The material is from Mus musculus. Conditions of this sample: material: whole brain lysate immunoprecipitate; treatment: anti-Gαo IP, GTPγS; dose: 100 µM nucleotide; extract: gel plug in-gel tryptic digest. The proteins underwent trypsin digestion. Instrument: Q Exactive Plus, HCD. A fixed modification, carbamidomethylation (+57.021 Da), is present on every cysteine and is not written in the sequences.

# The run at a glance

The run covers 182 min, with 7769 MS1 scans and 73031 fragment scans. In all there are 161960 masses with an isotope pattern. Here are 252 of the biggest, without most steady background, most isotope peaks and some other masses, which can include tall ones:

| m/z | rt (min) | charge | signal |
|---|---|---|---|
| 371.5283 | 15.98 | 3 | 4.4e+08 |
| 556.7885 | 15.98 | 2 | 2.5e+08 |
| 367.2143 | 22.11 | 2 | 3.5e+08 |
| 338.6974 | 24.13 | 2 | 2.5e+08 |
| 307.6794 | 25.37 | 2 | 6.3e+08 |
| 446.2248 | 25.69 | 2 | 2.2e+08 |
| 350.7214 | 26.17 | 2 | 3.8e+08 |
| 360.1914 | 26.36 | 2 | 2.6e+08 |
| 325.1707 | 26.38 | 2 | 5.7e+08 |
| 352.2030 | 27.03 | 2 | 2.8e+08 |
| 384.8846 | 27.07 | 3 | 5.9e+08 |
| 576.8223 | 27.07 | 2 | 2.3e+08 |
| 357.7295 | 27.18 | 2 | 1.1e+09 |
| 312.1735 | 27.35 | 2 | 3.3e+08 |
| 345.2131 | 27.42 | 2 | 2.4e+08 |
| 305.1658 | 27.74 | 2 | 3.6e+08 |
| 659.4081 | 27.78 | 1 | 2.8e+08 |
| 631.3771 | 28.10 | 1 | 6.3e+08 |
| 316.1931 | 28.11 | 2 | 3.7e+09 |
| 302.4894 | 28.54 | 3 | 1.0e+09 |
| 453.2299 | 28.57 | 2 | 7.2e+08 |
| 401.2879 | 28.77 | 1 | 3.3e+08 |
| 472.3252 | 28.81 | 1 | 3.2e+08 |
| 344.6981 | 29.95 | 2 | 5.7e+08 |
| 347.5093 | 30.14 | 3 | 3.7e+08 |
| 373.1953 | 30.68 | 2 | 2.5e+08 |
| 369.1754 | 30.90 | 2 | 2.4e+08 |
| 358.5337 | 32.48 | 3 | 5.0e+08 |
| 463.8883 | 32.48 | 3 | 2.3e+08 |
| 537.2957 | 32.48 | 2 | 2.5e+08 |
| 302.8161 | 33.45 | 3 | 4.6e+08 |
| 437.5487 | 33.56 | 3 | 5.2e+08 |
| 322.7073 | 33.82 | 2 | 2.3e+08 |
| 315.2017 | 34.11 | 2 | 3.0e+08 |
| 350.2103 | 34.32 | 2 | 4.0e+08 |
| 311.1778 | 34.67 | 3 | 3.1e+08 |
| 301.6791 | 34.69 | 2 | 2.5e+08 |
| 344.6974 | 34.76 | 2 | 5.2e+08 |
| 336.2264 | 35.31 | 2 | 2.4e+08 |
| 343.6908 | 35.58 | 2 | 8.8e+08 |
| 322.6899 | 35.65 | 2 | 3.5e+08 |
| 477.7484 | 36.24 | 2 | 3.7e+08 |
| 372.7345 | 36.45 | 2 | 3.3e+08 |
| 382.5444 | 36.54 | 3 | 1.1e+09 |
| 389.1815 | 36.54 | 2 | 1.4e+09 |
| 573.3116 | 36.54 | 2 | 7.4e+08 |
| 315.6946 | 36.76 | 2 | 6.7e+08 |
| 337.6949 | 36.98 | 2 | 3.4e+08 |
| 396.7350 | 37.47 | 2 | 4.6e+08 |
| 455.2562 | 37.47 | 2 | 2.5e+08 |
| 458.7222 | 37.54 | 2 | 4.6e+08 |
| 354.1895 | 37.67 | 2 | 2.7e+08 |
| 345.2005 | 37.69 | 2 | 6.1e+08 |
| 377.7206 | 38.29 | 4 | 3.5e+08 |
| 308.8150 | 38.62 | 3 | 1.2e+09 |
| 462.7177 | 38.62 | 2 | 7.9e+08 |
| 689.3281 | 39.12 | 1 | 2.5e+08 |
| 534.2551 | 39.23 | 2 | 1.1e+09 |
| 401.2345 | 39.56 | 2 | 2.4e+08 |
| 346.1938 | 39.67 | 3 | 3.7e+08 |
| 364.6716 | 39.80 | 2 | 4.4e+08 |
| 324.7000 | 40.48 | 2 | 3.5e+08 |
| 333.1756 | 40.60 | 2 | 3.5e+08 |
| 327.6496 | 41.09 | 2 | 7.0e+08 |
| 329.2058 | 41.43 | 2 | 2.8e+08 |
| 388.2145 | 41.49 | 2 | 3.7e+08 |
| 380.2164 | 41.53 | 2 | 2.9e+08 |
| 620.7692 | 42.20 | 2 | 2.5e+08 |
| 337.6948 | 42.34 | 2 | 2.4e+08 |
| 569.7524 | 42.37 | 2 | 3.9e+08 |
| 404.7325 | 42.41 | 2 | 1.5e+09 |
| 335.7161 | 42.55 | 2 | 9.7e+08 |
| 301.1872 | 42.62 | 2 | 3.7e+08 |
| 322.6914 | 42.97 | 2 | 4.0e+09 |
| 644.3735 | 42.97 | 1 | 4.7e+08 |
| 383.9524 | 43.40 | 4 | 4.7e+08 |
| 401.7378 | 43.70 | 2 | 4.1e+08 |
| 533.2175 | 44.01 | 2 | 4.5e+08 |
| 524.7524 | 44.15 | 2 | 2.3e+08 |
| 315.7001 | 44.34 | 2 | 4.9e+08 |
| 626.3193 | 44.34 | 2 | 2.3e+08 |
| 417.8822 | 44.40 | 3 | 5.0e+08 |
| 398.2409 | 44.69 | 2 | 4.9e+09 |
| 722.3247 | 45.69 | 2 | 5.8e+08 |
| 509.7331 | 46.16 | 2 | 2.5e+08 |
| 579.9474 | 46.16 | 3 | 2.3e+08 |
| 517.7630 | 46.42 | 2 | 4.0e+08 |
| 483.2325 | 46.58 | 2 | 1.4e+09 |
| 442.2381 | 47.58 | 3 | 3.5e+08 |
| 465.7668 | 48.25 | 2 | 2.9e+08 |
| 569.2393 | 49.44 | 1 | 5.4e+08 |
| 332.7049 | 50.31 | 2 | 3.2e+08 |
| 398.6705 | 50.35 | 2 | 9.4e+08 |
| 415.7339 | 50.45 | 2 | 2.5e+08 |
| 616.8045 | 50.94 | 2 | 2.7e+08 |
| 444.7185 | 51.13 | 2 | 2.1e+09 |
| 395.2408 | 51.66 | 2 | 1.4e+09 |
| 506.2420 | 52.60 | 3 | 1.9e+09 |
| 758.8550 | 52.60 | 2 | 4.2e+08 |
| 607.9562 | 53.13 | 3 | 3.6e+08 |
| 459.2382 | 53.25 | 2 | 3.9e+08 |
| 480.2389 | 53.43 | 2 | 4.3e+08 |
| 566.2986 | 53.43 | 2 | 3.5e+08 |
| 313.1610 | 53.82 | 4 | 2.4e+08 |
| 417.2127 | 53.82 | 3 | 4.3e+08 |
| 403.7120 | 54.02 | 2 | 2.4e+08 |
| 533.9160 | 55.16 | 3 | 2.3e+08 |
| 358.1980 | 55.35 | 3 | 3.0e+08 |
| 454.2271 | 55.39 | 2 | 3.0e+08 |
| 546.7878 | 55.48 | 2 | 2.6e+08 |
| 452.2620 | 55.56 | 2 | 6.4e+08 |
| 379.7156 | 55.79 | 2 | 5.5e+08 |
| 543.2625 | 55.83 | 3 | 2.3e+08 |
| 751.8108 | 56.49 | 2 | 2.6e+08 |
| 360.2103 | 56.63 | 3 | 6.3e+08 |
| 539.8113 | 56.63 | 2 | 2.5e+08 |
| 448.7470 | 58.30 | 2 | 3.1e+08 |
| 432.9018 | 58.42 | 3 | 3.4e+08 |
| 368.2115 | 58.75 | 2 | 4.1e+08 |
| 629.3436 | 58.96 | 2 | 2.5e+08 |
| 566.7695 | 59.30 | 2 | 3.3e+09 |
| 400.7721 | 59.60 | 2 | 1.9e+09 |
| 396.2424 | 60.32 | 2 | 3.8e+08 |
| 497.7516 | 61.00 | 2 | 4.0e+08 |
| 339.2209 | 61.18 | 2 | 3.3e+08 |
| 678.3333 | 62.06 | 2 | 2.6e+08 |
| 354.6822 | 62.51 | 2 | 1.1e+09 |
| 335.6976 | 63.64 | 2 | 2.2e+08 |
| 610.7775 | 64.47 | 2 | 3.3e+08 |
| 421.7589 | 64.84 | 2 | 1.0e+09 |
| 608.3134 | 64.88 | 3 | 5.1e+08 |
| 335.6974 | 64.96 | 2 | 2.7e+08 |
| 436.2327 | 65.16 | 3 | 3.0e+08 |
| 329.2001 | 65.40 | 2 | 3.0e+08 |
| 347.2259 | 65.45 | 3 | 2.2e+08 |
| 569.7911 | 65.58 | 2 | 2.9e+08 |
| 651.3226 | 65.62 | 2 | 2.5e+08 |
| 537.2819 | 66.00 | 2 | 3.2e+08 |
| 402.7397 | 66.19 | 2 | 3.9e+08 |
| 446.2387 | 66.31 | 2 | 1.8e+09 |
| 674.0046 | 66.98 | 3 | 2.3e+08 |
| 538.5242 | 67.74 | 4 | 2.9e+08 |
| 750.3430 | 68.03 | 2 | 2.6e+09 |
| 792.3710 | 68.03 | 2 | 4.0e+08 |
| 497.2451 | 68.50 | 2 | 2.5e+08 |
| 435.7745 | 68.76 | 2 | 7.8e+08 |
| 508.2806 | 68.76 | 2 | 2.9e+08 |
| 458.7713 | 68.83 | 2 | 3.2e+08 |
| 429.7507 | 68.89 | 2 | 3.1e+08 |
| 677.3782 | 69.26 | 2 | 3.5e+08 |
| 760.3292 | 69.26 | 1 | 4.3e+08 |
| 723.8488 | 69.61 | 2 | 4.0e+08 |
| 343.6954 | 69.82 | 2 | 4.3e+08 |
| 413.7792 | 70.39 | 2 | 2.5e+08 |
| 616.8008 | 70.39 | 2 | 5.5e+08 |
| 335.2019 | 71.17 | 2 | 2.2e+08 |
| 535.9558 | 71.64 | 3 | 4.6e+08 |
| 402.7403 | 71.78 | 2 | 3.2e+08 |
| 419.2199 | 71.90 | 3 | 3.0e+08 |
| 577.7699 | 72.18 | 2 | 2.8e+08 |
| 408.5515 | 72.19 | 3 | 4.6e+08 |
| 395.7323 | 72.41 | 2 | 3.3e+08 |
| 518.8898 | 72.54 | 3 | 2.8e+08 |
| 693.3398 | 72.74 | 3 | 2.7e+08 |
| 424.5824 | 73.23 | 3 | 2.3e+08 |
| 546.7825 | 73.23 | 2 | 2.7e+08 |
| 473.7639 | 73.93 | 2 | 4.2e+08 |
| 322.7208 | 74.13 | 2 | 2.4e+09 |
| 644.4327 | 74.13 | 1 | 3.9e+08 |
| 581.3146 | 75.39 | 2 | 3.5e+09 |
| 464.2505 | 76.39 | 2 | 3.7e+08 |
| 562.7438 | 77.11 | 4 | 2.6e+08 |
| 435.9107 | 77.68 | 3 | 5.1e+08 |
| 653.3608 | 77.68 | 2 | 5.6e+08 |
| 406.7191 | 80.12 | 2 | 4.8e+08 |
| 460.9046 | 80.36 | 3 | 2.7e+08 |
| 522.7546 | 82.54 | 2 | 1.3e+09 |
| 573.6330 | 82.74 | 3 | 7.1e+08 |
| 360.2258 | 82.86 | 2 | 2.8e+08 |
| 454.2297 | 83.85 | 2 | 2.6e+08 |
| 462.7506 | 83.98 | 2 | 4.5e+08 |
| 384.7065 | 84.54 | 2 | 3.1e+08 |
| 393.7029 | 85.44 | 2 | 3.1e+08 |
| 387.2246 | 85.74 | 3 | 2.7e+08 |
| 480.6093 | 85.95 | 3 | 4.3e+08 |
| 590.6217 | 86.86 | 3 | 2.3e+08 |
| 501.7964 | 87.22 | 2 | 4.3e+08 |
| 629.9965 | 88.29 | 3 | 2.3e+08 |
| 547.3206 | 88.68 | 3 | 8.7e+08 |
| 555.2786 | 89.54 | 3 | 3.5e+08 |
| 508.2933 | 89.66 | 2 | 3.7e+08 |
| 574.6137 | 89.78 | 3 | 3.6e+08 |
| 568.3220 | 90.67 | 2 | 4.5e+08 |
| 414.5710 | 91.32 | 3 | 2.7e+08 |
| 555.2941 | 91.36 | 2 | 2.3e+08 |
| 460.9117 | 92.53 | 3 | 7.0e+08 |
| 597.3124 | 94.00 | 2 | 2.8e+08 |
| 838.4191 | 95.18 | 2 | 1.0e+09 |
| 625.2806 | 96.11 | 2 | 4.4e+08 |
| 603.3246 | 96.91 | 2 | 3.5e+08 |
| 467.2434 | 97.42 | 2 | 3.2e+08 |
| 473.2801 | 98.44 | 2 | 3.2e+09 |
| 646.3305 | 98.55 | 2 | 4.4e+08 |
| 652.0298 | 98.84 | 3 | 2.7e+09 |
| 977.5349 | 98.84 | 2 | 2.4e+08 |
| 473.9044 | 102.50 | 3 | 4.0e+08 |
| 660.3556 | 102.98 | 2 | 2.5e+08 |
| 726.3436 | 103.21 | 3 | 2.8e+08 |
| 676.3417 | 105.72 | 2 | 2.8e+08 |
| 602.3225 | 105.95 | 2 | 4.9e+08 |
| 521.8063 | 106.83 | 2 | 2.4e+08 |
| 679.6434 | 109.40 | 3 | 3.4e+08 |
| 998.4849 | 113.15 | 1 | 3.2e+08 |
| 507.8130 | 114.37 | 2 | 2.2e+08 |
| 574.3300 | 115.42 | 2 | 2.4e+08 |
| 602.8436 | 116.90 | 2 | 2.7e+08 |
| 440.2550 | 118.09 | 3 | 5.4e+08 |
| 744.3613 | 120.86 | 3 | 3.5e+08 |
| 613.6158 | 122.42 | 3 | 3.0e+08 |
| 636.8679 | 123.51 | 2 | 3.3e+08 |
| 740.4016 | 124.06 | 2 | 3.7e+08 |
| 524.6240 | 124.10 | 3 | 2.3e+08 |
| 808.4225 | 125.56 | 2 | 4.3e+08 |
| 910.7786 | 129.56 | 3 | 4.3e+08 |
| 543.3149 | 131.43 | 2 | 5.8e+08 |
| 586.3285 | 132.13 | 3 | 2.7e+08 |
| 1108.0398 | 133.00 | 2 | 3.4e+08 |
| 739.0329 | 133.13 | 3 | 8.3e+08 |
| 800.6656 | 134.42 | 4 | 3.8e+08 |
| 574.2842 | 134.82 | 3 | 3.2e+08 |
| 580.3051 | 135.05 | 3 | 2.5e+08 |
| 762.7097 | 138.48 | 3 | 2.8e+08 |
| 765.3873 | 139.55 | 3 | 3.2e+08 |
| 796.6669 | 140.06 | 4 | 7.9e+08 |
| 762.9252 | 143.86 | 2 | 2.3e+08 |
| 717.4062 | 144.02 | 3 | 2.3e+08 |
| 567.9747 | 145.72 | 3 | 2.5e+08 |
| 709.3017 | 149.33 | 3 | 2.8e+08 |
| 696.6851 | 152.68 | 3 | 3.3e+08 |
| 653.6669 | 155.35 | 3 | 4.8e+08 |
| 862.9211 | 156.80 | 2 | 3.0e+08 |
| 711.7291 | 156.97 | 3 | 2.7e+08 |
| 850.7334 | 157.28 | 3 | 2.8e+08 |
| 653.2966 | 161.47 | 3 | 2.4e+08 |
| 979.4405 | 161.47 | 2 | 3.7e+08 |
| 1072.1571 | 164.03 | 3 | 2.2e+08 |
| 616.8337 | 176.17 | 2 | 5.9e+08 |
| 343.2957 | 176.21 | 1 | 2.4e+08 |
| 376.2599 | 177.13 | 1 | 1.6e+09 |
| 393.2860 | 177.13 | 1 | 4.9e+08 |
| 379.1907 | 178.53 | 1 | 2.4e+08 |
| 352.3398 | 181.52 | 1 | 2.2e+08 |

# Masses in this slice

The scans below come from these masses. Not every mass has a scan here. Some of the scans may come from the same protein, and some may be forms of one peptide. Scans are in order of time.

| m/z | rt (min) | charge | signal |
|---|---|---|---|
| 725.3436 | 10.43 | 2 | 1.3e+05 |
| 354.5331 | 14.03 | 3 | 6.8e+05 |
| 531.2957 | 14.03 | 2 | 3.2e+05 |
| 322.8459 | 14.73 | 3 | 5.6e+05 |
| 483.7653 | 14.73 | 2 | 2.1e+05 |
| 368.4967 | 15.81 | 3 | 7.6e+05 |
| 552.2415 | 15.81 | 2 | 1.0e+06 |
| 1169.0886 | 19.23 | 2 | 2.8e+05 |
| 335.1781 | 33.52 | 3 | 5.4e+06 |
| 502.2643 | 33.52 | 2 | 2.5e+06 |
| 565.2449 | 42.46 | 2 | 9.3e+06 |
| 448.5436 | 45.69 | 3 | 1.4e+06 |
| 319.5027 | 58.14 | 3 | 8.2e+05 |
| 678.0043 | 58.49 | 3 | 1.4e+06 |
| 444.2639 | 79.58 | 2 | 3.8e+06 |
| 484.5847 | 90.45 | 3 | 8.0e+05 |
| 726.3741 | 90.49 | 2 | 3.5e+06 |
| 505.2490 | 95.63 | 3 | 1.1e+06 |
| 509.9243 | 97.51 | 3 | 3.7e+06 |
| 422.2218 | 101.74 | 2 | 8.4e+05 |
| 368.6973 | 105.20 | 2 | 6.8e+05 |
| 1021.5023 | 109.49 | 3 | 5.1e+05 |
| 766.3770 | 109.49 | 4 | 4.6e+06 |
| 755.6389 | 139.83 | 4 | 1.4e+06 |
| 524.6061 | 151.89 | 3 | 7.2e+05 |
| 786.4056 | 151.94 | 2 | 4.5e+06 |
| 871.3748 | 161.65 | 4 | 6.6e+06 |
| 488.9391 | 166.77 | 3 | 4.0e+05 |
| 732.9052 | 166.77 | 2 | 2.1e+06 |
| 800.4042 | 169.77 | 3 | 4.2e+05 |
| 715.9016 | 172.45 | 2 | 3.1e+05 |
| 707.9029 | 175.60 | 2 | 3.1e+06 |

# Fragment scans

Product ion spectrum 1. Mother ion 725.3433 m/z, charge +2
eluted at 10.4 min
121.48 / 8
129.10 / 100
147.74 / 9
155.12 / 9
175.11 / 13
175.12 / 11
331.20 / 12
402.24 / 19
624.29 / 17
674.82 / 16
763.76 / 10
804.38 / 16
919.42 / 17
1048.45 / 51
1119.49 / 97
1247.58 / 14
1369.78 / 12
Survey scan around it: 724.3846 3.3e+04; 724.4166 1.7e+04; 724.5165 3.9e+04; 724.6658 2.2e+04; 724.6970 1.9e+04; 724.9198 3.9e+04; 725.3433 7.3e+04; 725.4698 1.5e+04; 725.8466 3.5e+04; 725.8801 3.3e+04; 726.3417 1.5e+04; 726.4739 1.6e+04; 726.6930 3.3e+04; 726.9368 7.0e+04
Sequences that fit:
1) TTKAEDENEKER | 99%
From: Proteasome adapter and scaffold protein ECM29 (Ecpas, Q6PDI5)
Assigned peaks: {"y1+": 175.12, "y6+": 804.38, "y7+": 919.42, "y8+": 1048.45, "y9+": 1119.49, "y10+": 1247.58, "y10++": 624.29, "y11++": 674.82, "b3+": 331.20, "b4+": 402.24, "a2+": 175.11}

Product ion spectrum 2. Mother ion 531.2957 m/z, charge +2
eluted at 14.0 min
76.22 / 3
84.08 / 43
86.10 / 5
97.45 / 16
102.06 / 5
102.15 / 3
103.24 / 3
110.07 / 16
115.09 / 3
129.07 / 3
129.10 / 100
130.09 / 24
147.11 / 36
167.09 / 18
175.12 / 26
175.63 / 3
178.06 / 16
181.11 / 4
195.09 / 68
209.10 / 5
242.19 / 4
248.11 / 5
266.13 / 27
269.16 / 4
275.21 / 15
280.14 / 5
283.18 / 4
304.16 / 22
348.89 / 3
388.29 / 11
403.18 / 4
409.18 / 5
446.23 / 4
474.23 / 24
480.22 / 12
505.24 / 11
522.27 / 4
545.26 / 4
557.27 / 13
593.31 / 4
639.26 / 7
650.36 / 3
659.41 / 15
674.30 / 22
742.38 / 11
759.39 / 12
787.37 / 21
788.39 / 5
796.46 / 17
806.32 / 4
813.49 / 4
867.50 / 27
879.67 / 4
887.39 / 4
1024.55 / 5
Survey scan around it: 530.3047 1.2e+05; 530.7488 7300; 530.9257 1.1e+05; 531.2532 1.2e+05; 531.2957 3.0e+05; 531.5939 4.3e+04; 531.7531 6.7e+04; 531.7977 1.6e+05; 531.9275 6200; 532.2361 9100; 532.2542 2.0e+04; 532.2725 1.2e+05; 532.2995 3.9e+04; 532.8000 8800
Sequences that fit:
1) GHAHAAEIKK | 99%
From: Triple functional domain protein (Trio, Q0KL02)
Assigned peaks: {"y1+": 147.11, "y2+": 275.21, "y3+": 388.29, "y6+": 659.41, "y7+": 796.46, "y8+": 867.50, "b2+": 195.09, "b3+": 266.13, "b4+": 403.18, "b5+": 474.23, "b6+": 545.26, "b7+": 674.30, "b8+": 787.37, "y1-H2O+": 129.10, "y1-NH3+": 130.09, "b3-H2O+": 248.11, "a2+": 167.09, "a5+": 446.23, "a8+": 759.39, "int(HA-CO)": 181.11, "int(HA)": 209.10, "int(IK)": 242.19, "int(AHA)": 280.14, "int(HAAE)": 409.18, "immonium K-NH3": 84.08, "immonium L/I": 86.10, "immonium E": 102.06, "immonium H": 110.07}

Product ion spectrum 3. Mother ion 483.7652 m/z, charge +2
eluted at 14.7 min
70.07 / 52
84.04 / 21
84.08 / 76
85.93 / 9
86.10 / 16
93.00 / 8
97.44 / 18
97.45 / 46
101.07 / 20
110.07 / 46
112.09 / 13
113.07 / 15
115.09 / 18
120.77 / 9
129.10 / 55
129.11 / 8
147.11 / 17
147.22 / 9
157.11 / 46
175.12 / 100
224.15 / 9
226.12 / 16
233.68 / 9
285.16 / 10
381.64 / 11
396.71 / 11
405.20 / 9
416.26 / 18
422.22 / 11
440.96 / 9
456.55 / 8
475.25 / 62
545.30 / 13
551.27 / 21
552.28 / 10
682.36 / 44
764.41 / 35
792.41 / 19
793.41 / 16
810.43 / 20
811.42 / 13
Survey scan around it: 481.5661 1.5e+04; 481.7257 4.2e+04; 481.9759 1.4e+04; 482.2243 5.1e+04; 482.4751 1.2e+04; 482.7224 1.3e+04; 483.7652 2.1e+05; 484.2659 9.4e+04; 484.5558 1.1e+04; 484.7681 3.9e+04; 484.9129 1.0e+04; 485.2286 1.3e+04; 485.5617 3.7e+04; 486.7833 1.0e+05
Sequences that fit:
1) RQHEQLR | 99%
From: Cytoplasmic dynein 1 heavy chain 1 (Dync1h1, Q9JHU4)
Assigned peaks: {"y1+": 175.12, "y3+": 416.26, "y4+": 545.30, "y5+": 682.36, "y6+": 810.43, "b2+": 285.16, "b3+": 422.22, "b4+": 551.27, "b6+": 792.41, "b6++": 396.71, "y1-H2O+": 157.11, "y6-NH3+": 793.41, "b3-NH3+": 405.20, "a1+": 129.11, "a6+": 764.41, "p-NH3++": 475.25, "immonium E-H2O": 84.04, "immonium L/I": 86.10, "immonium Q": 101.07, "immonium H": 110.07, "immonium R-NH3": 112.09}

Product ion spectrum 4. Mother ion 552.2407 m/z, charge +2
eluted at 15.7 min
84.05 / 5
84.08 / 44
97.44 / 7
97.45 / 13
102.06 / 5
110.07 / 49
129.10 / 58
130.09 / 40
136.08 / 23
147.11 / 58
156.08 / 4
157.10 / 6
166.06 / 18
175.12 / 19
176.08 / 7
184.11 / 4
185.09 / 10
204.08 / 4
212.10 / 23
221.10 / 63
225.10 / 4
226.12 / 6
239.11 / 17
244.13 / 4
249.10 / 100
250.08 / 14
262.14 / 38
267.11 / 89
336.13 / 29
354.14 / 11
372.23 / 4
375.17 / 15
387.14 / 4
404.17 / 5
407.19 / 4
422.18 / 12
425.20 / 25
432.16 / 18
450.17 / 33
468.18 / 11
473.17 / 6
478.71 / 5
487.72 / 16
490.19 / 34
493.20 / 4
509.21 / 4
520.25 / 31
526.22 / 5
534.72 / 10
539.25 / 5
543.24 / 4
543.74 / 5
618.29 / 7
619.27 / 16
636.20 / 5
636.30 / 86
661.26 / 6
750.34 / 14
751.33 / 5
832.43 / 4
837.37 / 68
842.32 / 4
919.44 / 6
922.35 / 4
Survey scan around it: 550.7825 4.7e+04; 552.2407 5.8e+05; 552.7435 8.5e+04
Sequences that fit:
1) EHSNPNYDK | 99%
From: Cytoplasmic dynein 1 heavy chain 1 (Dync1h1, Q9JHU4)
Assigned peaks: {"y1+": 147.11, "y2+": 262.14, "y3+": 425.20, "y4+": 539.25, "y5+": 636.30, "y6+": 750.34, "y7+": 837.37, "y8++": 487.72, "b2+": 267.11, "b3+": 354.14, "b4+": 468.18, "y1-H2O+": 129.10, "y1-NH3+": 130.09, "y2-H2O+": 244.13, "y3-H2O+": 407.19, "y5-H2O+": 618.29, "y5-NH3+": 619.27, "y8-H2O++": 478.71, "b2-H2O+": 249.10, "b3-H2O+": 336.13, "b4-H2O+": 450.17, "a1+": 102.06, "a2+": 239.11, "p-H2O++": 543.24, "int(NP-CO)": 184.11, "int(NP)": 212.10, "int(HS)": 225.10, "int(PNY)": 375.17, "int(PNYD)": 490.19, "immonium E-H2O": 84.05, "immonium K-NH3": 84.08, "immonium H": 110.07, "immonium Y": 136.08}

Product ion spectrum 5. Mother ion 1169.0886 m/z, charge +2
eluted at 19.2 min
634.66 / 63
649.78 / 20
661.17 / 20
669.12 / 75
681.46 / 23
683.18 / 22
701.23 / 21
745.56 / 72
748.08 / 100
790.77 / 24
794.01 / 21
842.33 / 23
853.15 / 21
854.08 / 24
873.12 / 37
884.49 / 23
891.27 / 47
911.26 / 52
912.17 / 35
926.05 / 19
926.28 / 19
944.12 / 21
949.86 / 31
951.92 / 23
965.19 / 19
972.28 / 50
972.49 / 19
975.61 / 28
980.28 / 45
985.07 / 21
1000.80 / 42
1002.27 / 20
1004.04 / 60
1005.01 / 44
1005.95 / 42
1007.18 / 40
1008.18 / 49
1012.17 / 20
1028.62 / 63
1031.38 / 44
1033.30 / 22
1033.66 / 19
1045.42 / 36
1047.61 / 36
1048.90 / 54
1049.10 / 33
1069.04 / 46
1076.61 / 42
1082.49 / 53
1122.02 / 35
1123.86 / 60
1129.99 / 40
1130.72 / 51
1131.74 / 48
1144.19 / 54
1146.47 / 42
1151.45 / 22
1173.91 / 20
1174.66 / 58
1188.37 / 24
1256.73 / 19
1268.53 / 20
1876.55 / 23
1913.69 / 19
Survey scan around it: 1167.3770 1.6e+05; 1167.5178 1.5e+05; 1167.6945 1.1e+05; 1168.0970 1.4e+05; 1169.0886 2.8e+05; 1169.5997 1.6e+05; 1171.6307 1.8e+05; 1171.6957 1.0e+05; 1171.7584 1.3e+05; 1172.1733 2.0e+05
Sequences that fit: unidentified

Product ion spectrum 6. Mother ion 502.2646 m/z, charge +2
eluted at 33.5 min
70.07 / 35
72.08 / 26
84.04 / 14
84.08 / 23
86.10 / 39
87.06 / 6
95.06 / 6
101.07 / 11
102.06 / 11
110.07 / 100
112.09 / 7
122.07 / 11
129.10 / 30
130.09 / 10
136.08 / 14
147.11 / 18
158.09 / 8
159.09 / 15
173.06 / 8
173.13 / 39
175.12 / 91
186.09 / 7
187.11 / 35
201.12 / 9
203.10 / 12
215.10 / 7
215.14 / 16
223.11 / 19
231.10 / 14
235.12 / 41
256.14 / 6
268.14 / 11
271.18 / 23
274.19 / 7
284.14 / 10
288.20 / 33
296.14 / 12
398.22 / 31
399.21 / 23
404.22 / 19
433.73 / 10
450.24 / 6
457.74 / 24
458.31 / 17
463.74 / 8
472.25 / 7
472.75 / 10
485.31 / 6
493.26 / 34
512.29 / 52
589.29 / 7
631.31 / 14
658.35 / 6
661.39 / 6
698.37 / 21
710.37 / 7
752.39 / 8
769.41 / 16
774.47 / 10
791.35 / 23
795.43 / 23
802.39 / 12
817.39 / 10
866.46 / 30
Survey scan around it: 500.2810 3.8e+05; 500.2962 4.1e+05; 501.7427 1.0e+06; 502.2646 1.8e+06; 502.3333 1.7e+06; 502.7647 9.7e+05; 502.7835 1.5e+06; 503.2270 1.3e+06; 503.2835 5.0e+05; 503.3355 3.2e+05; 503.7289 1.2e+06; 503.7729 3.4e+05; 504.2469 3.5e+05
Sequences that fit:
1) HPR(cit)NVSHR | 90%
From: Pseudouridylate synthase PUS7L (Pus7l, Q8CE46)
Assigned peaks: {"y1+": 175.12, "y3+": 399.21, "y6+": 769.41, "y7+": 866.46, "y7++": 433.73, "b2+": 235.12, "y1-NH3+": 158.09, "y6-NH3+": 752.39, "p-H2O++": 493.26, "immonium P": 70.07, "immonium V": 72.08, "immonium N": 87.06, "immonium H": 110.07, "immonium R-NH3": 112.09}

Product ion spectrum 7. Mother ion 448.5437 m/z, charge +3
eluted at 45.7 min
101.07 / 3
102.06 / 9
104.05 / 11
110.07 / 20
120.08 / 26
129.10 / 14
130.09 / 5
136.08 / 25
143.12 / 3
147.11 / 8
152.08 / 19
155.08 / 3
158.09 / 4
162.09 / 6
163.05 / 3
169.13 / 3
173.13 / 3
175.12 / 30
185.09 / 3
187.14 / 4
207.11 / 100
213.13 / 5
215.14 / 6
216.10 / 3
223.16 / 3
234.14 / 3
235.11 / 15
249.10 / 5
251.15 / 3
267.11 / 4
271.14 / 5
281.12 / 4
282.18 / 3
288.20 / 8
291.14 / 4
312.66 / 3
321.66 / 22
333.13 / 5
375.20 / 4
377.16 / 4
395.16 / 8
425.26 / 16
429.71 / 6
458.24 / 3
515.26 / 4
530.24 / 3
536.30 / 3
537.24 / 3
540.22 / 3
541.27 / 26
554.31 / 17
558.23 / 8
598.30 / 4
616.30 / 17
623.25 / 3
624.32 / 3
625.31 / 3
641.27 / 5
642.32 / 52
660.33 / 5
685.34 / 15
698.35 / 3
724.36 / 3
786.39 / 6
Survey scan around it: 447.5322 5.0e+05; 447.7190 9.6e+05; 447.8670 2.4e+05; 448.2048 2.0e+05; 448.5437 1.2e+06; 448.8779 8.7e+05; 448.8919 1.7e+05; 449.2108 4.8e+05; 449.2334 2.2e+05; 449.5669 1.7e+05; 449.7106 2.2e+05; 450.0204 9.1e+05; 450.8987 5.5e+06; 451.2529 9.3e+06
Sequences that fit:
1) (ac)-HTNYTMEHIR | 45%
2) (ac)-HTNYTMEHLR | 45%
From: Alpha-actinin-4 (Actn4, P57780) (or a close relative)
Assigned peaks for the leading candidate: {"y1+": 175.12, "y2+": 288.20, "y3+": 425.26, "y3++": 213.13, "y4+": 554.31, "y5+": 685.34, "y6+": 786.39, "b2+": 281.12, "b3+": 395.16, "b4+": 558.23, "y1-NH3+": 158.09, "y4-H2O+": 536.30, "b3-H2O+": 377.16, "b4-H2O+": 540.22, "b5-H2O+": 641.27, "a1+": 152.08, "a4+": 530.24, "immonium E": 102.06, "immonium M": 104.05, "immonium H": 110.07, "immonium Y": 136.08}

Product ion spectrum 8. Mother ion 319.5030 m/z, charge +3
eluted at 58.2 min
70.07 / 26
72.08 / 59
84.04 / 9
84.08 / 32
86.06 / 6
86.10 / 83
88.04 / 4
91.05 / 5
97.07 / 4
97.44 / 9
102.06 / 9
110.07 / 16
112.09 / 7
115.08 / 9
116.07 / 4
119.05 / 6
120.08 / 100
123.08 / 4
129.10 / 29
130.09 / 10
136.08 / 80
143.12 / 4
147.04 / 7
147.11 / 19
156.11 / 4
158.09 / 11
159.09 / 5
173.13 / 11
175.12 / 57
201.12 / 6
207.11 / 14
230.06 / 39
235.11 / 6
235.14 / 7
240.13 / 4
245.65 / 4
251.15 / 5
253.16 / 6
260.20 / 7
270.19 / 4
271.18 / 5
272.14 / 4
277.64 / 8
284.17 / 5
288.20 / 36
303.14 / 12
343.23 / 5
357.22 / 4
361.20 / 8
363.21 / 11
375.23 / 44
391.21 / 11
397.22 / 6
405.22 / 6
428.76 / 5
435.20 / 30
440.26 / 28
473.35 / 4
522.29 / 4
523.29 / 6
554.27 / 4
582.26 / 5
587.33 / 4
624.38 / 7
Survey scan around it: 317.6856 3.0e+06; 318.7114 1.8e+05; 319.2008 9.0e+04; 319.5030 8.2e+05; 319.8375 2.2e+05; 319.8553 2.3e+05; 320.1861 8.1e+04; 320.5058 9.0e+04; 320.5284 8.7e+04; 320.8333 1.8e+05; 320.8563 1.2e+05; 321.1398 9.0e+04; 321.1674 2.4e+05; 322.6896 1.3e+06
Sequences that fit:
1) YRDFSLR | 98%
From: Triple functional domain protein (Trio, Q0KL02) (or a close relative)
Assigned peaks: {"y1+": 175.12, "y2+": 288.20, "y3+": 375.23, "y6++": 397.22, "b3+": 435.20, "b4+": 582.26, "y1-NH3+": 158.09, "y2-H2O+": 270.19, "y2-NH3+": 271.18, "y3-H2O+": 357.22, "b2-NH3+": 303.14, "a4+": 554.27, "int(SL-CO)": 173.13, "int(SL)": 201.12, "int(FS-CO)": 207.11, "int(FS)": 235.11, "int(RD)": 272.14, "immonium L/I": 86.10, "immonium D": 88.04, "immonium R-NH3": 112.09, "immonium F": 120.08, "immonium Y": 136.08}

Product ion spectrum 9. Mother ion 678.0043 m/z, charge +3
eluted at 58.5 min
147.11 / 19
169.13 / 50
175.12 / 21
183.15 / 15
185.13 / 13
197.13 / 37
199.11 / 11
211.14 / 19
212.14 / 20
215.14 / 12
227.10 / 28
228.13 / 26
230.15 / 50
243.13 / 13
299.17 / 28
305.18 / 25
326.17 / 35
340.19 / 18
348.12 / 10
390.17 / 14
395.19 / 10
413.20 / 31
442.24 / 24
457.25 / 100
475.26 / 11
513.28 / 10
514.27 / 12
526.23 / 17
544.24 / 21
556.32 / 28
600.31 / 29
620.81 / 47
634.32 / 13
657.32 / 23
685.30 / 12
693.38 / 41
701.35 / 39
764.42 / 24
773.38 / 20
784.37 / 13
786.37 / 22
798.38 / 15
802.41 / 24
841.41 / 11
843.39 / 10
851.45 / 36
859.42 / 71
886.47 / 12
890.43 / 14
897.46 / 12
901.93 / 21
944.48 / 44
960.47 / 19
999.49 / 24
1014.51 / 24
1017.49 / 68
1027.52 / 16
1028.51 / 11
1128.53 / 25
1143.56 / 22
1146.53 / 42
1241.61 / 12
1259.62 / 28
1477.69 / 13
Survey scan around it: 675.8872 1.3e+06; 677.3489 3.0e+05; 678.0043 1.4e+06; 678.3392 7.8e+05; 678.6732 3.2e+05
Sequences that fit:
1) TKPVESMLEGTGTTSAHGTK | 99%
From: Solute carrier family 7 member 14 (Slc7a14, Q8BXR1)
Assigned peaks: {"y1+": 147.11, "y3+": 305.18, "y4+": 442.24, "y5+": 513.28, "y6+": 600.31, "y7+": 701.35, "y8+": 802.41, "y9+": 859.42, "y10+": 960.47, "y11+": 1017.49, "y12+": 1146.53, "y13+": 1259.62, "y15+": 1477.69, "y18++": 901.93, "b2+": 230.15, "b7+": 773.38, "b8+": 886.47, "y9-H2O+": 841.41, "y11-H2O+": 999.49, "y12-H2O+": 1128.53, "y13-H2O+": 1241.61, "b2-H2O+": 212.14, "b13-H2O++": 657.32, "int(PVE)": 326.17, "int(PVES)": 413.20, "int(PVESM)": 544.24}

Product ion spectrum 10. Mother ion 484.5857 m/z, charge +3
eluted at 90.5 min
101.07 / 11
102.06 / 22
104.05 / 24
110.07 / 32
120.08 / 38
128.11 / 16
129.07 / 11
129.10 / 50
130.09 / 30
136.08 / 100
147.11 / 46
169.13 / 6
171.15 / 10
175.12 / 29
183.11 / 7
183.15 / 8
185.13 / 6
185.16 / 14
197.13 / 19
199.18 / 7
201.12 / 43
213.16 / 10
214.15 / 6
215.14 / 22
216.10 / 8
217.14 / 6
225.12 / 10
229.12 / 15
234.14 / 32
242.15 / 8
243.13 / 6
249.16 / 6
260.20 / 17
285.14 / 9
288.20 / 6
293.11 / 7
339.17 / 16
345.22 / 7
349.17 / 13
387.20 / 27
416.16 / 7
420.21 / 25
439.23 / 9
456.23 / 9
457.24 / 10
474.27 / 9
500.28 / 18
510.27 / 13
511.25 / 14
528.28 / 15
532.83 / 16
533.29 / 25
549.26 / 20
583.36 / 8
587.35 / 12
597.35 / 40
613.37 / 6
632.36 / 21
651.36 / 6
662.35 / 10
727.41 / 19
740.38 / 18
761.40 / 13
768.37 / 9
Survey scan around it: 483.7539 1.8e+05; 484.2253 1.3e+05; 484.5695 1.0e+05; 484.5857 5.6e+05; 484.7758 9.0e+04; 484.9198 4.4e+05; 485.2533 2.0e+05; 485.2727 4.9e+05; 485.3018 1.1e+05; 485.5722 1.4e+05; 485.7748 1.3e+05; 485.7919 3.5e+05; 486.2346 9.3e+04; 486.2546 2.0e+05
Sequences that fit:
1) QISQAYEVLADSK | 99%
From: DnaJ homolog subfamily A member 1 (Dnaja1, P63037)
Assigned peaks: {"y1+": 147.11, "y2+": 234.14, "y3+": 349.17, "y4+": 420.21, "y5+": 533.29, "y6+": 632.36, "y7+": 761.40, "y12++": 662.35, "b2+": 242.15, "b4+": 457.24, "b5+": 528.28, "y1-H2O+": 129.10, "y1-NH3+": 130.09, "b2-NH3+": 225.12, "b4-H2O+": 439.23, "b5-H2O+": 510.27, "b5-NH3+": 511.25, "a1+": 101.07, "a2+": 214.15, "a5+": 500.28, "immonium E": 102.06, "immonium Y": 136.08}

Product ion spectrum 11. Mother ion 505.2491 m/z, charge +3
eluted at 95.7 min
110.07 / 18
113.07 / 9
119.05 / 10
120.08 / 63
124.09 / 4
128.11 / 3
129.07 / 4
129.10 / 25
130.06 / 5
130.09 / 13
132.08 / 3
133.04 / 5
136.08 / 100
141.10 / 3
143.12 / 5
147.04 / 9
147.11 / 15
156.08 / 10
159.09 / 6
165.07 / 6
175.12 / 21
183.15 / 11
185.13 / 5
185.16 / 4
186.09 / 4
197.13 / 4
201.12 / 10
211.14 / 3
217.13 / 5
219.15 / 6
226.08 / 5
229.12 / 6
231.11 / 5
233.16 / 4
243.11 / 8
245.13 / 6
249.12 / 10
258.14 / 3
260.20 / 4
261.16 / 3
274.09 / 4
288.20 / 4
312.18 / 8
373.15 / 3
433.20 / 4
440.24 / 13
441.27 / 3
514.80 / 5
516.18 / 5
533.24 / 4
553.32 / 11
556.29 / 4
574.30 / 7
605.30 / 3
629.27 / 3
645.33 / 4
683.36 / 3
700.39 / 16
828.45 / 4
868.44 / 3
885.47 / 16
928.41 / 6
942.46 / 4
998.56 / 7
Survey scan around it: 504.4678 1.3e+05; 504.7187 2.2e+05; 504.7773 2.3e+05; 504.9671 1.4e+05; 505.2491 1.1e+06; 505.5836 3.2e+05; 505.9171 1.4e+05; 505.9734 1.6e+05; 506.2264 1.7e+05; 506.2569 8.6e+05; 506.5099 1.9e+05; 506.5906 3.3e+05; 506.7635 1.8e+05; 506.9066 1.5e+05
Sequences that fit:
1) (ac)-ACNQLGQFLQHR | 90%
From: AP-2 complex subunit alpha-1 (Ap2a1, P17426) (or a close relative)
Assigned peaks: {"y1+": 175.12, "y2+": 312.18, "y3+": 440.24, "y4+": 553.32, "y5+": 700.39, "y6+": 828.45, "y7+": 885.47, "y8+": 998.56, "b2+": 274.09, "b4+": 516.18, "b5+": 629.27, "y5-NH3+": 683.36, "y7-NH3+": 868.44, "immonium H": 110.07, "immonium F": 120.08, "immonium C(cam)": 133.04}

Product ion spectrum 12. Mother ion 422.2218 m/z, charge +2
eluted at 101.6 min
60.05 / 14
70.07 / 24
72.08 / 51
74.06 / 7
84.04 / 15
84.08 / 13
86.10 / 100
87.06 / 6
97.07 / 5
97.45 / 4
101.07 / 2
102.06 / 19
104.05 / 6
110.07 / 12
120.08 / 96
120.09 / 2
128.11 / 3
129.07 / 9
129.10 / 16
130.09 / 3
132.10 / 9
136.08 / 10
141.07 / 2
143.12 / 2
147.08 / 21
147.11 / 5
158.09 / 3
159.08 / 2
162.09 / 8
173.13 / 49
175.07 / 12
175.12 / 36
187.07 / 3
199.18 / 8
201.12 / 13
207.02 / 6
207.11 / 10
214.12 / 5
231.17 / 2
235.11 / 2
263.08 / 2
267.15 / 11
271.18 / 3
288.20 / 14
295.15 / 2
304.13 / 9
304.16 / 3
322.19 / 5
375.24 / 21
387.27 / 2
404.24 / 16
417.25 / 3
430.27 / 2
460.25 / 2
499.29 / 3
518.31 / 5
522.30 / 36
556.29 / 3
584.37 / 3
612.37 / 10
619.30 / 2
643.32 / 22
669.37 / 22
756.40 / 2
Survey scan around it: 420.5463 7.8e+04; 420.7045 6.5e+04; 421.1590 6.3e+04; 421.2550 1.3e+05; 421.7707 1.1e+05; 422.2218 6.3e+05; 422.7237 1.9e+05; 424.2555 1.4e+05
Sequences that fit:
1) SSFFSLR | 99%
From: Diacylglycerol kinase gamma (Dgkg, Q91WG7)
Assigned peaks: {"y1+": 175.12, "y2+": 288.20, "y3+": 375.24, "y4+": 522.30, "y5+": 669.37, "y6+": 756.40, "b2+": 175.07, "y1-NH3+": 158.09, "y2-NH3+": 271.18, "b3-H2O+": 304.13, "a1+": 60.05, "a2+": 147.08, "int(SL-CO)": 173.13, "int(SL)": 201.12, "int(SF-CO)": 207.11, "int(SF)": 235.11, "int(FF-CO)": 267.15, "int(FF)": 295.15, "immonium L/I": 86.10, "immonium F": 120.08}

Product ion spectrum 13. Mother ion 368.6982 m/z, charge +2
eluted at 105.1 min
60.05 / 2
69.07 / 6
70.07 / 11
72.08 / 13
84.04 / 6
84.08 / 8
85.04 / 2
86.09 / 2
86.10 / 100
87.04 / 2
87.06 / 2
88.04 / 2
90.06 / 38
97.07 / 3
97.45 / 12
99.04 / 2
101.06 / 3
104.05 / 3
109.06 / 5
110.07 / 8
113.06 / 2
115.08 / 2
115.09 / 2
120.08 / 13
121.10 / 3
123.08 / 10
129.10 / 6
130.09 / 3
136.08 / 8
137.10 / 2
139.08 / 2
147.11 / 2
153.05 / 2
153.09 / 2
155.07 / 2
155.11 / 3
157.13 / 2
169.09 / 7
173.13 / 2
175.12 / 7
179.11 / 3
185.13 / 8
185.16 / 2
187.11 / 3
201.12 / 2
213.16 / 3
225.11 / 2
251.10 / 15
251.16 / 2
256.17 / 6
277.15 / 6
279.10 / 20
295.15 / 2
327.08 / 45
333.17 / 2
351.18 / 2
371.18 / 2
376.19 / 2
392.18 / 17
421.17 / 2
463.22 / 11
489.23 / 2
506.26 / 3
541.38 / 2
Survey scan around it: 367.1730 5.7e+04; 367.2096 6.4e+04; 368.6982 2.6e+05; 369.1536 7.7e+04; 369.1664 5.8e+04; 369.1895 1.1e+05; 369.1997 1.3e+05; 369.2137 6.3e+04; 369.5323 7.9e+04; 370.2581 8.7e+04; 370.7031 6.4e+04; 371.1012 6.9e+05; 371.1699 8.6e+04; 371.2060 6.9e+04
Sequences that fit:
1) DYLAAIA | 20%
2) DYLAALA | 10%
3) none of these | 70%
From: Proteasome subunit alpha type-2 (Psma2, P49722) (or a close relative), if the peptide is right
Assigned peaks for the leading candidate: {"y1+": 90.06, "b2+": 279.10, "b3+": 392.18, "b4+": 463.22, "y2-H2O+": 185.13, "y3-H2O+": 256.17, "a1+": 88.04, "a2+": 251.10, "int(YL)": 277.15, "immonium L/I": 86.10, "immonium Y": 136.08}

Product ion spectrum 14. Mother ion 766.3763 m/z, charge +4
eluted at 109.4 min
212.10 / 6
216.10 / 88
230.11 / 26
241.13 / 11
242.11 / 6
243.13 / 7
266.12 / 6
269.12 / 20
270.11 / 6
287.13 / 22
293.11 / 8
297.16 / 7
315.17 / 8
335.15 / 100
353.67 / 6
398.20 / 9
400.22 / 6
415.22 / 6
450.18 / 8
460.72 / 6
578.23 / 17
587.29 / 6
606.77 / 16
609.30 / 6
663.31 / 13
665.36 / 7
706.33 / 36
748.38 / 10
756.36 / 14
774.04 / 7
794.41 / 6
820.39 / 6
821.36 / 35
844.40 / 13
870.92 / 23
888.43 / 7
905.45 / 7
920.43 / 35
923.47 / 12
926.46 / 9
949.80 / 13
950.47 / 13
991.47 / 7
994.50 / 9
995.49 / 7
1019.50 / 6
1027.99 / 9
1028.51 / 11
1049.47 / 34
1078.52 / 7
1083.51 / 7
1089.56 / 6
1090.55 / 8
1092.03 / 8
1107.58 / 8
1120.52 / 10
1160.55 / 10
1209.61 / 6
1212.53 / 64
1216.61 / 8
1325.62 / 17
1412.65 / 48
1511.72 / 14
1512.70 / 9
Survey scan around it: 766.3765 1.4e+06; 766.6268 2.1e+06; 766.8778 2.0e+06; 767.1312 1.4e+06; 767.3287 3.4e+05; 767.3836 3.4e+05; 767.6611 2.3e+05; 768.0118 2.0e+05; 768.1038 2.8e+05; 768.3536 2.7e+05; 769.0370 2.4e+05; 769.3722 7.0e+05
Sequences that fit:
1) NTALETLHQNSITQVSIYEVDKQDCR | 99%
From: Actin-related protein 2/3 complex subunit 1A (Arpc1a, Q9R0Q6)
Assigned peaks: {"y2+": 335.15, "y3+": 450.18, "y4+": 578.23, "y5+": 706.33, "y5++": 353.67, "y6+": 821.36, "y7+": 920.43, "y7++": 460.72, "y8+": 1049.47, "y9+": 1212.53, "y9++": 606.77, "y10+": 1325.62, "y10++": 663.31, "y11+": 1412.65, "y12+": 1511.72, "y12++": 756.36, "y13++": 820.39, "y14++": 870.92, "y17++": 1027.99, "y18++": 1092.03, "y19++": 1160.55, "y19+++": 774.04, "y22+++": 888.43, "y24+++": 949.80, "b2+": 216.10, "b3+": 287.13, "b4+": 400.22, "y18-NH3++": 1083.51, "b3-H2O+": 269.12, "b3-NH3+": 270.11, "int(TQ-H2O)": 212.10, "int(TQ)": 230.11, "int(LE)": 243.13, "int(HQ)": 266.12, "int(YE)": 293.11, "int(NSI-H2O)": 297.16, "int(NSI)": 315.17, "int(TALE)": 415.22}

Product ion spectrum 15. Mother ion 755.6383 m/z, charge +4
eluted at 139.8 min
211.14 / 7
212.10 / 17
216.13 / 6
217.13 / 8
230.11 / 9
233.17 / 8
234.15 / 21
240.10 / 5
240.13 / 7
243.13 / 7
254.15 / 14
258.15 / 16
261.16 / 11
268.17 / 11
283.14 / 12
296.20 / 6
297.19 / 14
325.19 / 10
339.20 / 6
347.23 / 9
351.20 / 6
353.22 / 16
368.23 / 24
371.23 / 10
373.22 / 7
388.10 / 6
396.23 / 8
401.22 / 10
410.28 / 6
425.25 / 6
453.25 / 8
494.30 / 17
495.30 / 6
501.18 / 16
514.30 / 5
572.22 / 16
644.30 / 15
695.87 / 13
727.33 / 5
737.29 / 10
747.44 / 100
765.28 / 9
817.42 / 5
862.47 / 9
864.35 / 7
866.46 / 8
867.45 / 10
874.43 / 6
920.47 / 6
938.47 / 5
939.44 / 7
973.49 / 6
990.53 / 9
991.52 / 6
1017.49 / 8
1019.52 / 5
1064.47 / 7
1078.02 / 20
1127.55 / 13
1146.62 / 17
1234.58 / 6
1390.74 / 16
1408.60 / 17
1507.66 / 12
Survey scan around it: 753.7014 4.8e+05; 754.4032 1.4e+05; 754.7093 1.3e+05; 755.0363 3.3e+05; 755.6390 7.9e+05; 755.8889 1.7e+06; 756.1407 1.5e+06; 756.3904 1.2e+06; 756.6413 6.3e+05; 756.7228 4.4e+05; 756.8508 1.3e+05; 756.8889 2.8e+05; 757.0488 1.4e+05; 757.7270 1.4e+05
Sequences that fit:
1) AGGPLGLSIVGGSDHSSHPFGVQDPGVFISK | 90%
From: Protein scribble homolog (Scrib, Q80U72)
Assigned peaks: {"y2+": 234.15, "y3+": 347.23, "y4+": 494.30, "y7+": 747.44, "y8+": 862.47, "y9+": 990.53, "y11+": 1146.62, "y13+": 1390.74, "y13++": 695.87, "y21++": 1078.02, "y22++": 1127.55, "b4+": 283.14, "b5+": 396.23, "b6+": 453.25, "y2-H2O+": 216.13, "y9-NH3+": 973.49, "a5+": 368.23, "a6+": 425.25, "int(PL)": 211.14, "int(GGP)": 212.10, "int(FI-CO)": 233.17, "int(GLS-H2O)": 240.13, "int(PGV)": 254.15, "int(GLS)": 258.15, "int(FI)": 261.16, "int(GPL)": 268.17, "int(GGPL)": 325.19, "int(LGLS)": 371.23, "int(PFGV)": 401.22, "int(PGVFI)": 514.30, "int(PFGVQD)": 644.30}

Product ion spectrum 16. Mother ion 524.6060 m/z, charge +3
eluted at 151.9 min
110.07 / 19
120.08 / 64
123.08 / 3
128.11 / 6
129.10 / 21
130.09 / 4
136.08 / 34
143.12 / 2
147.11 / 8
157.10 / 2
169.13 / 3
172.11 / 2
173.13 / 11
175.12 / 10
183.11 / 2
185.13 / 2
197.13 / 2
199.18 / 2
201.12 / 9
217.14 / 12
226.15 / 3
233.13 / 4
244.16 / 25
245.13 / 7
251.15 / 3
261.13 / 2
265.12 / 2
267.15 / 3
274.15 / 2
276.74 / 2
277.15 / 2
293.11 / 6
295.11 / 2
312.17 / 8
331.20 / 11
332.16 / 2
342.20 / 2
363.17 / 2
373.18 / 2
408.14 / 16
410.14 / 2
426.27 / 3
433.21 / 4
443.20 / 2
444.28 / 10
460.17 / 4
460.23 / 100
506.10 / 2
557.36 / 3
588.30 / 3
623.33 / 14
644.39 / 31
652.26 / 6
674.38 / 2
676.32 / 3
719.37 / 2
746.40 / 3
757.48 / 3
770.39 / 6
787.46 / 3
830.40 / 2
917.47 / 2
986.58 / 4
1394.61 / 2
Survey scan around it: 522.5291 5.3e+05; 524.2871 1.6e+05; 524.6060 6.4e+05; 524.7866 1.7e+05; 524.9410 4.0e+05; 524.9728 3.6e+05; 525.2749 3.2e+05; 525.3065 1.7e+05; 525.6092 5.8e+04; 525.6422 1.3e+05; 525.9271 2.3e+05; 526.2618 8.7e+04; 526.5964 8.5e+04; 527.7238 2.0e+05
Sequences that fit:
1) MIYEDYISILSPK | 99%
From: Regulator of G-protein signaling 17 (Rgs17, Q9QZB0)
Assigned peaks: {"y1+": 147.11, "y2+": 244.16, "y3+": 331.20, "y4+": 444.28, "y5+": 557.36, "y6+": 644.39, "y7+": 757.48, "b2+": 245.13, "b5+": 652.26, "y1-H2O+": 129.10, "y1-NH3+": 130.09, "y2-H2O+": 226.15, "y3-H2O++": 157.10, "y4-H2O+": 426.27, "a2+": 217.14, "int(YED)": 408.14, "immonium Y": 136.08}

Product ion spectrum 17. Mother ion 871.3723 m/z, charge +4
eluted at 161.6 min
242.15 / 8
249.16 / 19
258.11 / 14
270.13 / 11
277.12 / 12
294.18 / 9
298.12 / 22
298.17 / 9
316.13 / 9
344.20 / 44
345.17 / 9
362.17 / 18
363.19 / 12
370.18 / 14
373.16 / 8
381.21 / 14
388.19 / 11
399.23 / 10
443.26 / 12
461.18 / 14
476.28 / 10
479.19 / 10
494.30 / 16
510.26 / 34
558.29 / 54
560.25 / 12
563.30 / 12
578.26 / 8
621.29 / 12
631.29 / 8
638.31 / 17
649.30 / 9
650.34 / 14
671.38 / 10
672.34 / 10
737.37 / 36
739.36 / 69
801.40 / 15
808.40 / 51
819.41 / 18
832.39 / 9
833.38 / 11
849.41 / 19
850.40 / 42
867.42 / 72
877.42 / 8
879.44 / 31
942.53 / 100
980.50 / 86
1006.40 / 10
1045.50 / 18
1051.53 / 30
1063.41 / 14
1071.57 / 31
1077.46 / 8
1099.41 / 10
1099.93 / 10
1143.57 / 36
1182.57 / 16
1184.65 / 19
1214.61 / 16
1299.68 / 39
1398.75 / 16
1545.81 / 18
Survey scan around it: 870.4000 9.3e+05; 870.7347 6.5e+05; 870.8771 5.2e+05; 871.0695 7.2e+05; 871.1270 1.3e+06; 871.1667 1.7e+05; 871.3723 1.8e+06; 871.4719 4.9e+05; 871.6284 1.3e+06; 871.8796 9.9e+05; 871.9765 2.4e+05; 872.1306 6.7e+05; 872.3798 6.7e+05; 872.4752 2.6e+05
Sequences that fit: no peptide assigned

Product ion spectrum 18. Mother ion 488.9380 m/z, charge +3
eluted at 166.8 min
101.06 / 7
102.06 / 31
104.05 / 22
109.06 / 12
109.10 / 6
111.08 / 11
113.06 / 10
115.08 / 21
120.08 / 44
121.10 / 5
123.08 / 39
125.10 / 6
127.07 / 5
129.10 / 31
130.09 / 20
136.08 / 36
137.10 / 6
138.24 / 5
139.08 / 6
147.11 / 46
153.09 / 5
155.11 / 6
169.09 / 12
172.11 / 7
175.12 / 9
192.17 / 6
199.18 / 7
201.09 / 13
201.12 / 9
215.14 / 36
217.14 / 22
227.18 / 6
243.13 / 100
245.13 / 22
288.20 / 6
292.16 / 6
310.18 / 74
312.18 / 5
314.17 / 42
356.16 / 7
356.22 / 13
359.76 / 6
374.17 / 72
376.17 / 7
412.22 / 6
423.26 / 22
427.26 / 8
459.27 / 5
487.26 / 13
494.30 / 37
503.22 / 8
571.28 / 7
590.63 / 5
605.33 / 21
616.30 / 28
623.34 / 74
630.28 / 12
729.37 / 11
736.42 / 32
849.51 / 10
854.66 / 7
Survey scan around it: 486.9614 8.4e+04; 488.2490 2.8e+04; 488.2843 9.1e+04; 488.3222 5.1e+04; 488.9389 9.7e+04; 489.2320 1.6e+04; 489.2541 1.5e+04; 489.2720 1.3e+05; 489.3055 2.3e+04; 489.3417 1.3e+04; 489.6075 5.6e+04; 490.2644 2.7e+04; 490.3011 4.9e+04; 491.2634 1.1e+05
Sequences that fit:
1) LEMLEIIEAIYK | 99%
From: Hippocalcin-like protein 4 (Hpcal4, Q8BGZ1)
Assigned peaks: {"y1+": 147.11, "y2+": 310.18, "y3+": 423.26, "y4+": 494.30, "y5+": 623.34, "y6+": 736.42, "y7+": 849.51, "b2+": 243.13, "b3+": 374.17, "b4+": 487.26, "b5+": 616.30, "b6+": 729.37, "y1-H2O+": 129.10, "y1-NH3+": 130.09, "y2-H2O+": 292.16, "y5-H2O+": 605.33, "b3-H2O+": 356.16, "a2+": 215.14, "int(EA)": 201.09, "int(ML-CO)": 217.14, "int(ML)": 245.13, "int(IEA)": 314.17, "int(LEI)": 356.22, "int(IIEA)": 427.26, "immonium E": 102.06, "immonium M": 104.05, "immonium Y": 136.08}

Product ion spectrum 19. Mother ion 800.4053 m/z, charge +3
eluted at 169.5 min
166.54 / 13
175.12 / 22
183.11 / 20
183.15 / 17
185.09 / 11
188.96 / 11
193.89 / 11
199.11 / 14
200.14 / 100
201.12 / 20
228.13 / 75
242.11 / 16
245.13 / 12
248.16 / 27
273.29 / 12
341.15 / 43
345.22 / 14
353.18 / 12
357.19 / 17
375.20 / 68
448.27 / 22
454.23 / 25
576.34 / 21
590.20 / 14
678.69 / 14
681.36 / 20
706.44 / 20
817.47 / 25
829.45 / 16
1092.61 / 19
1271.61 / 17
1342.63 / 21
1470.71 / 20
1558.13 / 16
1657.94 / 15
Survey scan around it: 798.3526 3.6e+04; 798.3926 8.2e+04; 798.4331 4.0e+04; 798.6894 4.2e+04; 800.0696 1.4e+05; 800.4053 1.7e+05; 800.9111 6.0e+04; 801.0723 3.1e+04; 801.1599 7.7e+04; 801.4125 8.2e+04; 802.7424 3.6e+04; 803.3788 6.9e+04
Sequences that fit: not identified

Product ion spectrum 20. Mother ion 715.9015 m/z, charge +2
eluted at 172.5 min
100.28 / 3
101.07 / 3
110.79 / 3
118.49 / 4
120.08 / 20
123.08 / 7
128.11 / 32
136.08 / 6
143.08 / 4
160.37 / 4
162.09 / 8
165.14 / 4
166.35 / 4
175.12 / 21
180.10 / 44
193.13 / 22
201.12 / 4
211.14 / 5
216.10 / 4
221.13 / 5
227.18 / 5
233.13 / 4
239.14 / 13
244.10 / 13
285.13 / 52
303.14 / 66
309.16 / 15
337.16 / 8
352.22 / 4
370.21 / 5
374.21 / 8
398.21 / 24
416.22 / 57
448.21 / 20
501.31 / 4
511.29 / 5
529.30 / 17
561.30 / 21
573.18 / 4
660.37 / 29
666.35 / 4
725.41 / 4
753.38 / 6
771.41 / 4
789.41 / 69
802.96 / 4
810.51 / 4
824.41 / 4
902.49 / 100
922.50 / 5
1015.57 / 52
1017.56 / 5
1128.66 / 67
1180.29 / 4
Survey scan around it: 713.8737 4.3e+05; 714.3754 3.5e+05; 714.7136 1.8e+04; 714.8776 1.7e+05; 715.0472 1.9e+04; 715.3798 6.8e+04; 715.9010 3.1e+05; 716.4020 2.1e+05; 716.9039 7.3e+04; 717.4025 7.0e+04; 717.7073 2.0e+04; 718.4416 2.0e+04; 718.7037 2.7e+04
Sequences that fit:
1) (ac)-LM(ox)LLLEVISGER | 80%
2) none of these | 20%
From: Alpha-actinin-4 (Actn4, P57780) (or a close relative), if the peptide is right
Assigned peaks: {"y1+": 175.12, "y4+": 448.21, "y5+": 561.30, "y6+": 660.37, "y7+": 789.41, "y8+": 902.49, "y9+": 1015.57, "y10+": 1128.66, "b2+": 303.14, "b3+": 416.22, "b4+": 529.30, "y7-H2O+": 771.41, "b2-CH4SO+": 239.14, "b2-H2O+": 285.13, "b3-CH4SO+": 352.22, "b3-H2O+": 398.21, "b4-H2O+": 511.29, "a1+": 128.11, "a4+": 501.31, "int(IS)": 201.12, "int(LL)": 227.18, "int(M(ox)LL)": 374.21}

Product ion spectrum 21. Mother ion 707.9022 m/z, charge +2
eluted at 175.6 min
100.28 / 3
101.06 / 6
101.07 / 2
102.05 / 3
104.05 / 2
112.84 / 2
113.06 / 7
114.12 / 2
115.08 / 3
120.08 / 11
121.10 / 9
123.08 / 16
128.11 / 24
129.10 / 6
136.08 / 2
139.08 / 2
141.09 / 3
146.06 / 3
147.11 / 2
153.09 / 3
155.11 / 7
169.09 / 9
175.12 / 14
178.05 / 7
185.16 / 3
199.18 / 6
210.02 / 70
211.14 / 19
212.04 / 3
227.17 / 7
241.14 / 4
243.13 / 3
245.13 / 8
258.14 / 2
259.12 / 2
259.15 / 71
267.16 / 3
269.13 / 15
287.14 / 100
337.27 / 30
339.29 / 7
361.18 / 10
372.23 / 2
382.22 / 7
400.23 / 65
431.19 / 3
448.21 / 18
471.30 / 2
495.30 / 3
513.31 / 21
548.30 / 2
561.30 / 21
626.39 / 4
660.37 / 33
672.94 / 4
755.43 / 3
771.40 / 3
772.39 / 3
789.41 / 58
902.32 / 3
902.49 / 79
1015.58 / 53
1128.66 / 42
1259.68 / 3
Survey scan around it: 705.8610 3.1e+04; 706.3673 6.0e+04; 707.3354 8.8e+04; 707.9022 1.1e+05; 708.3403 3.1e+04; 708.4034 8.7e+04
Sequences that fit:
1) (+26)-LM(ox)LLLEVISGER | 80%
2) none of these | 20%
From: Alpha-actinin-4 (Actn4, P57780) (or a close relative), if the peptide is right
Assigned peaks: {"y1+": 175.12, "y3+": 361.18, "y4+": 448.21, "y5+": 561.30, "y6+": 660.37, "y7+": 789.41, "y8+": 902.49, "y9+": 1015.58, "y10+": 1128.66, "b2+": 287.14, "b3+": 400.23, "b4+": 513.31, "b5+": 626.39, "b6+": 755.43, "y4-NH3+": 431.19, "y7-H2O+": 771.40, "b2-H2O+": 269.13, "b3-H2O+": 382.22, "b4-H2O+": 495.30, "a2+": 259.15, "a3+": 372.23, "int(LL-CO)": 199.18, "int(LL)": 227.17, "int(LE)": 243.13, "int(ISG)": 258.14, "immonium E": 102.05, "immonium M": 104.05}

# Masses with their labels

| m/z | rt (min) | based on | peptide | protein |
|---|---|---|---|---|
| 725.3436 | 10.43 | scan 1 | TTKAEDENEKER | Ecpas |
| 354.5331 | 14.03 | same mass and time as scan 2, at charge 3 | GHAHAAEIKK | Trio |
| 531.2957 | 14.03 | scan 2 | GHAHAAEIKK | Trio |
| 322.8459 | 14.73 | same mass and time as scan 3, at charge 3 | RQHEQLR | Dync1h1 |
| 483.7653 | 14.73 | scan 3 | RQHEQLR | Dync1h1 |
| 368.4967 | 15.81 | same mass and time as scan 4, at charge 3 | EHSNPNYDK | Dync1h1 |
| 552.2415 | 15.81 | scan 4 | EHSNPNYDK | Dync1h1 |
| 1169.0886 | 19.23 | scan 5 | unknown | - |
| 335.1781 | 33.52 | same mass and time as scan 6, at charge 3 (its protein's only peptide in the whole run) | HPR(cit)NVSHR | Pus7l (rests on one peptide) |
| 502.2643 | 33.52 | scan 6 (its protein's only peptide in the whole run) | HPR(cit)NVSHR | Pus7l (rests on one peptide) |
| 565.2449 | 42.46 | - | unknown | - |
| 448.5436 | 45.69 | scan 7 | (ac)-HTNYTMEHIR (I or L uncertain) | Actn4 (or a close relative) |
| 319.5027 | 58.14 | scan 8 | YRDFSLR | Trio (or a close relative) |
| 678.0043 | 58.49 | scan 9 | TKPVESMLEGTGTTSAHGTK | Slc7a14 |
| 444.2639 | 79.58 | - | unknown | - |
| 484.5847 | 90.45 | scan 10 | QISQAYEVLADSK | Dnaja1 |
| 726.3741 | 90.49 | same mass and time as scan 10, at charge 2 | QISQAYEVLADSK | Dnaja1 |
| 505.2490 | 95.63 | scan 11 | (ac)-ACNQLGQFLQHR | Ap2a1 (or a close relative) |
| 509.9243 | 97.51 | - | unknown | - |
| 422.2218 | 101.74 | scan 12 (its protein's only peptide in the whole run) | SSFFSLR | Dgkg (rests on one peptide) |
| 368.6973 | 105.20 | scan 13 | DYLAAIA (only a guess) | Psma2 (or a close relative), if the peptide is right |
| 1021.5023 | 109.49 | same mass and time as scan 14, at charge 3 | NTALETLHQNSITQVSIYEVDKQDCR | Arpc1a |
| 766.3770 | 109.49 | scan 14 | NTALETLHQNSITQVSIYEVDKQDCR | Arpc1a |
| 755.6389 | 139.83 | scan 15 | AGGPLGLSIVGGSDHSSHPFGVQDPGVFISK | Scrib |
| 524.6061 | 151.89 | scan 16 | MIYEDYISILSPK | Rgs17 |
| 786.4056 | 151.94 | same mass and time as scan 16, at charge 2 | MIYEDYISILSPK | Rgs17 |
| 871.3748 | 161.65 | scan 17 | unknown | - |
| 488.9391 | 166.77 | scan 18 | LEMLEIIEAIYK | Hpcal4 |
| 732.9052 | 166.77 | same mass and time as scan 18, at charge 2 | LEMLEIIEAIYK | Hpcal4 |
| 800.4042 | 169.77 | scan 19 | unknown | - |
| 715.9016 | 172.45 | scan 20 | (ac)-LM(ox)LLLEVISGER (uncertain) | Actn4 (or a close relative), if the peptide is right |
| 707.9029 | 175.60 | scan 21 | (+26)-LM(ox)LLLEVISGER (uncertain) | Actn4 (or a close relative), if the peptide is right |

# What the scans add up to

- Scans 2 and 8: 2 peptides of Triple functional domain protein (Trio, Q0KL02). These scans cover residues 1210-1219 and 1228-1234 of its 3102 residues. 1 of the peptides could also come from a close relative.
- Scans 3 and 4: 2 peptides of Cytoplasmic dynein 1 heavy chain 1 (Dync1h1, Q9JHU4). These scans cover residues 469-475 and 1982-1990 of its 4644 residues.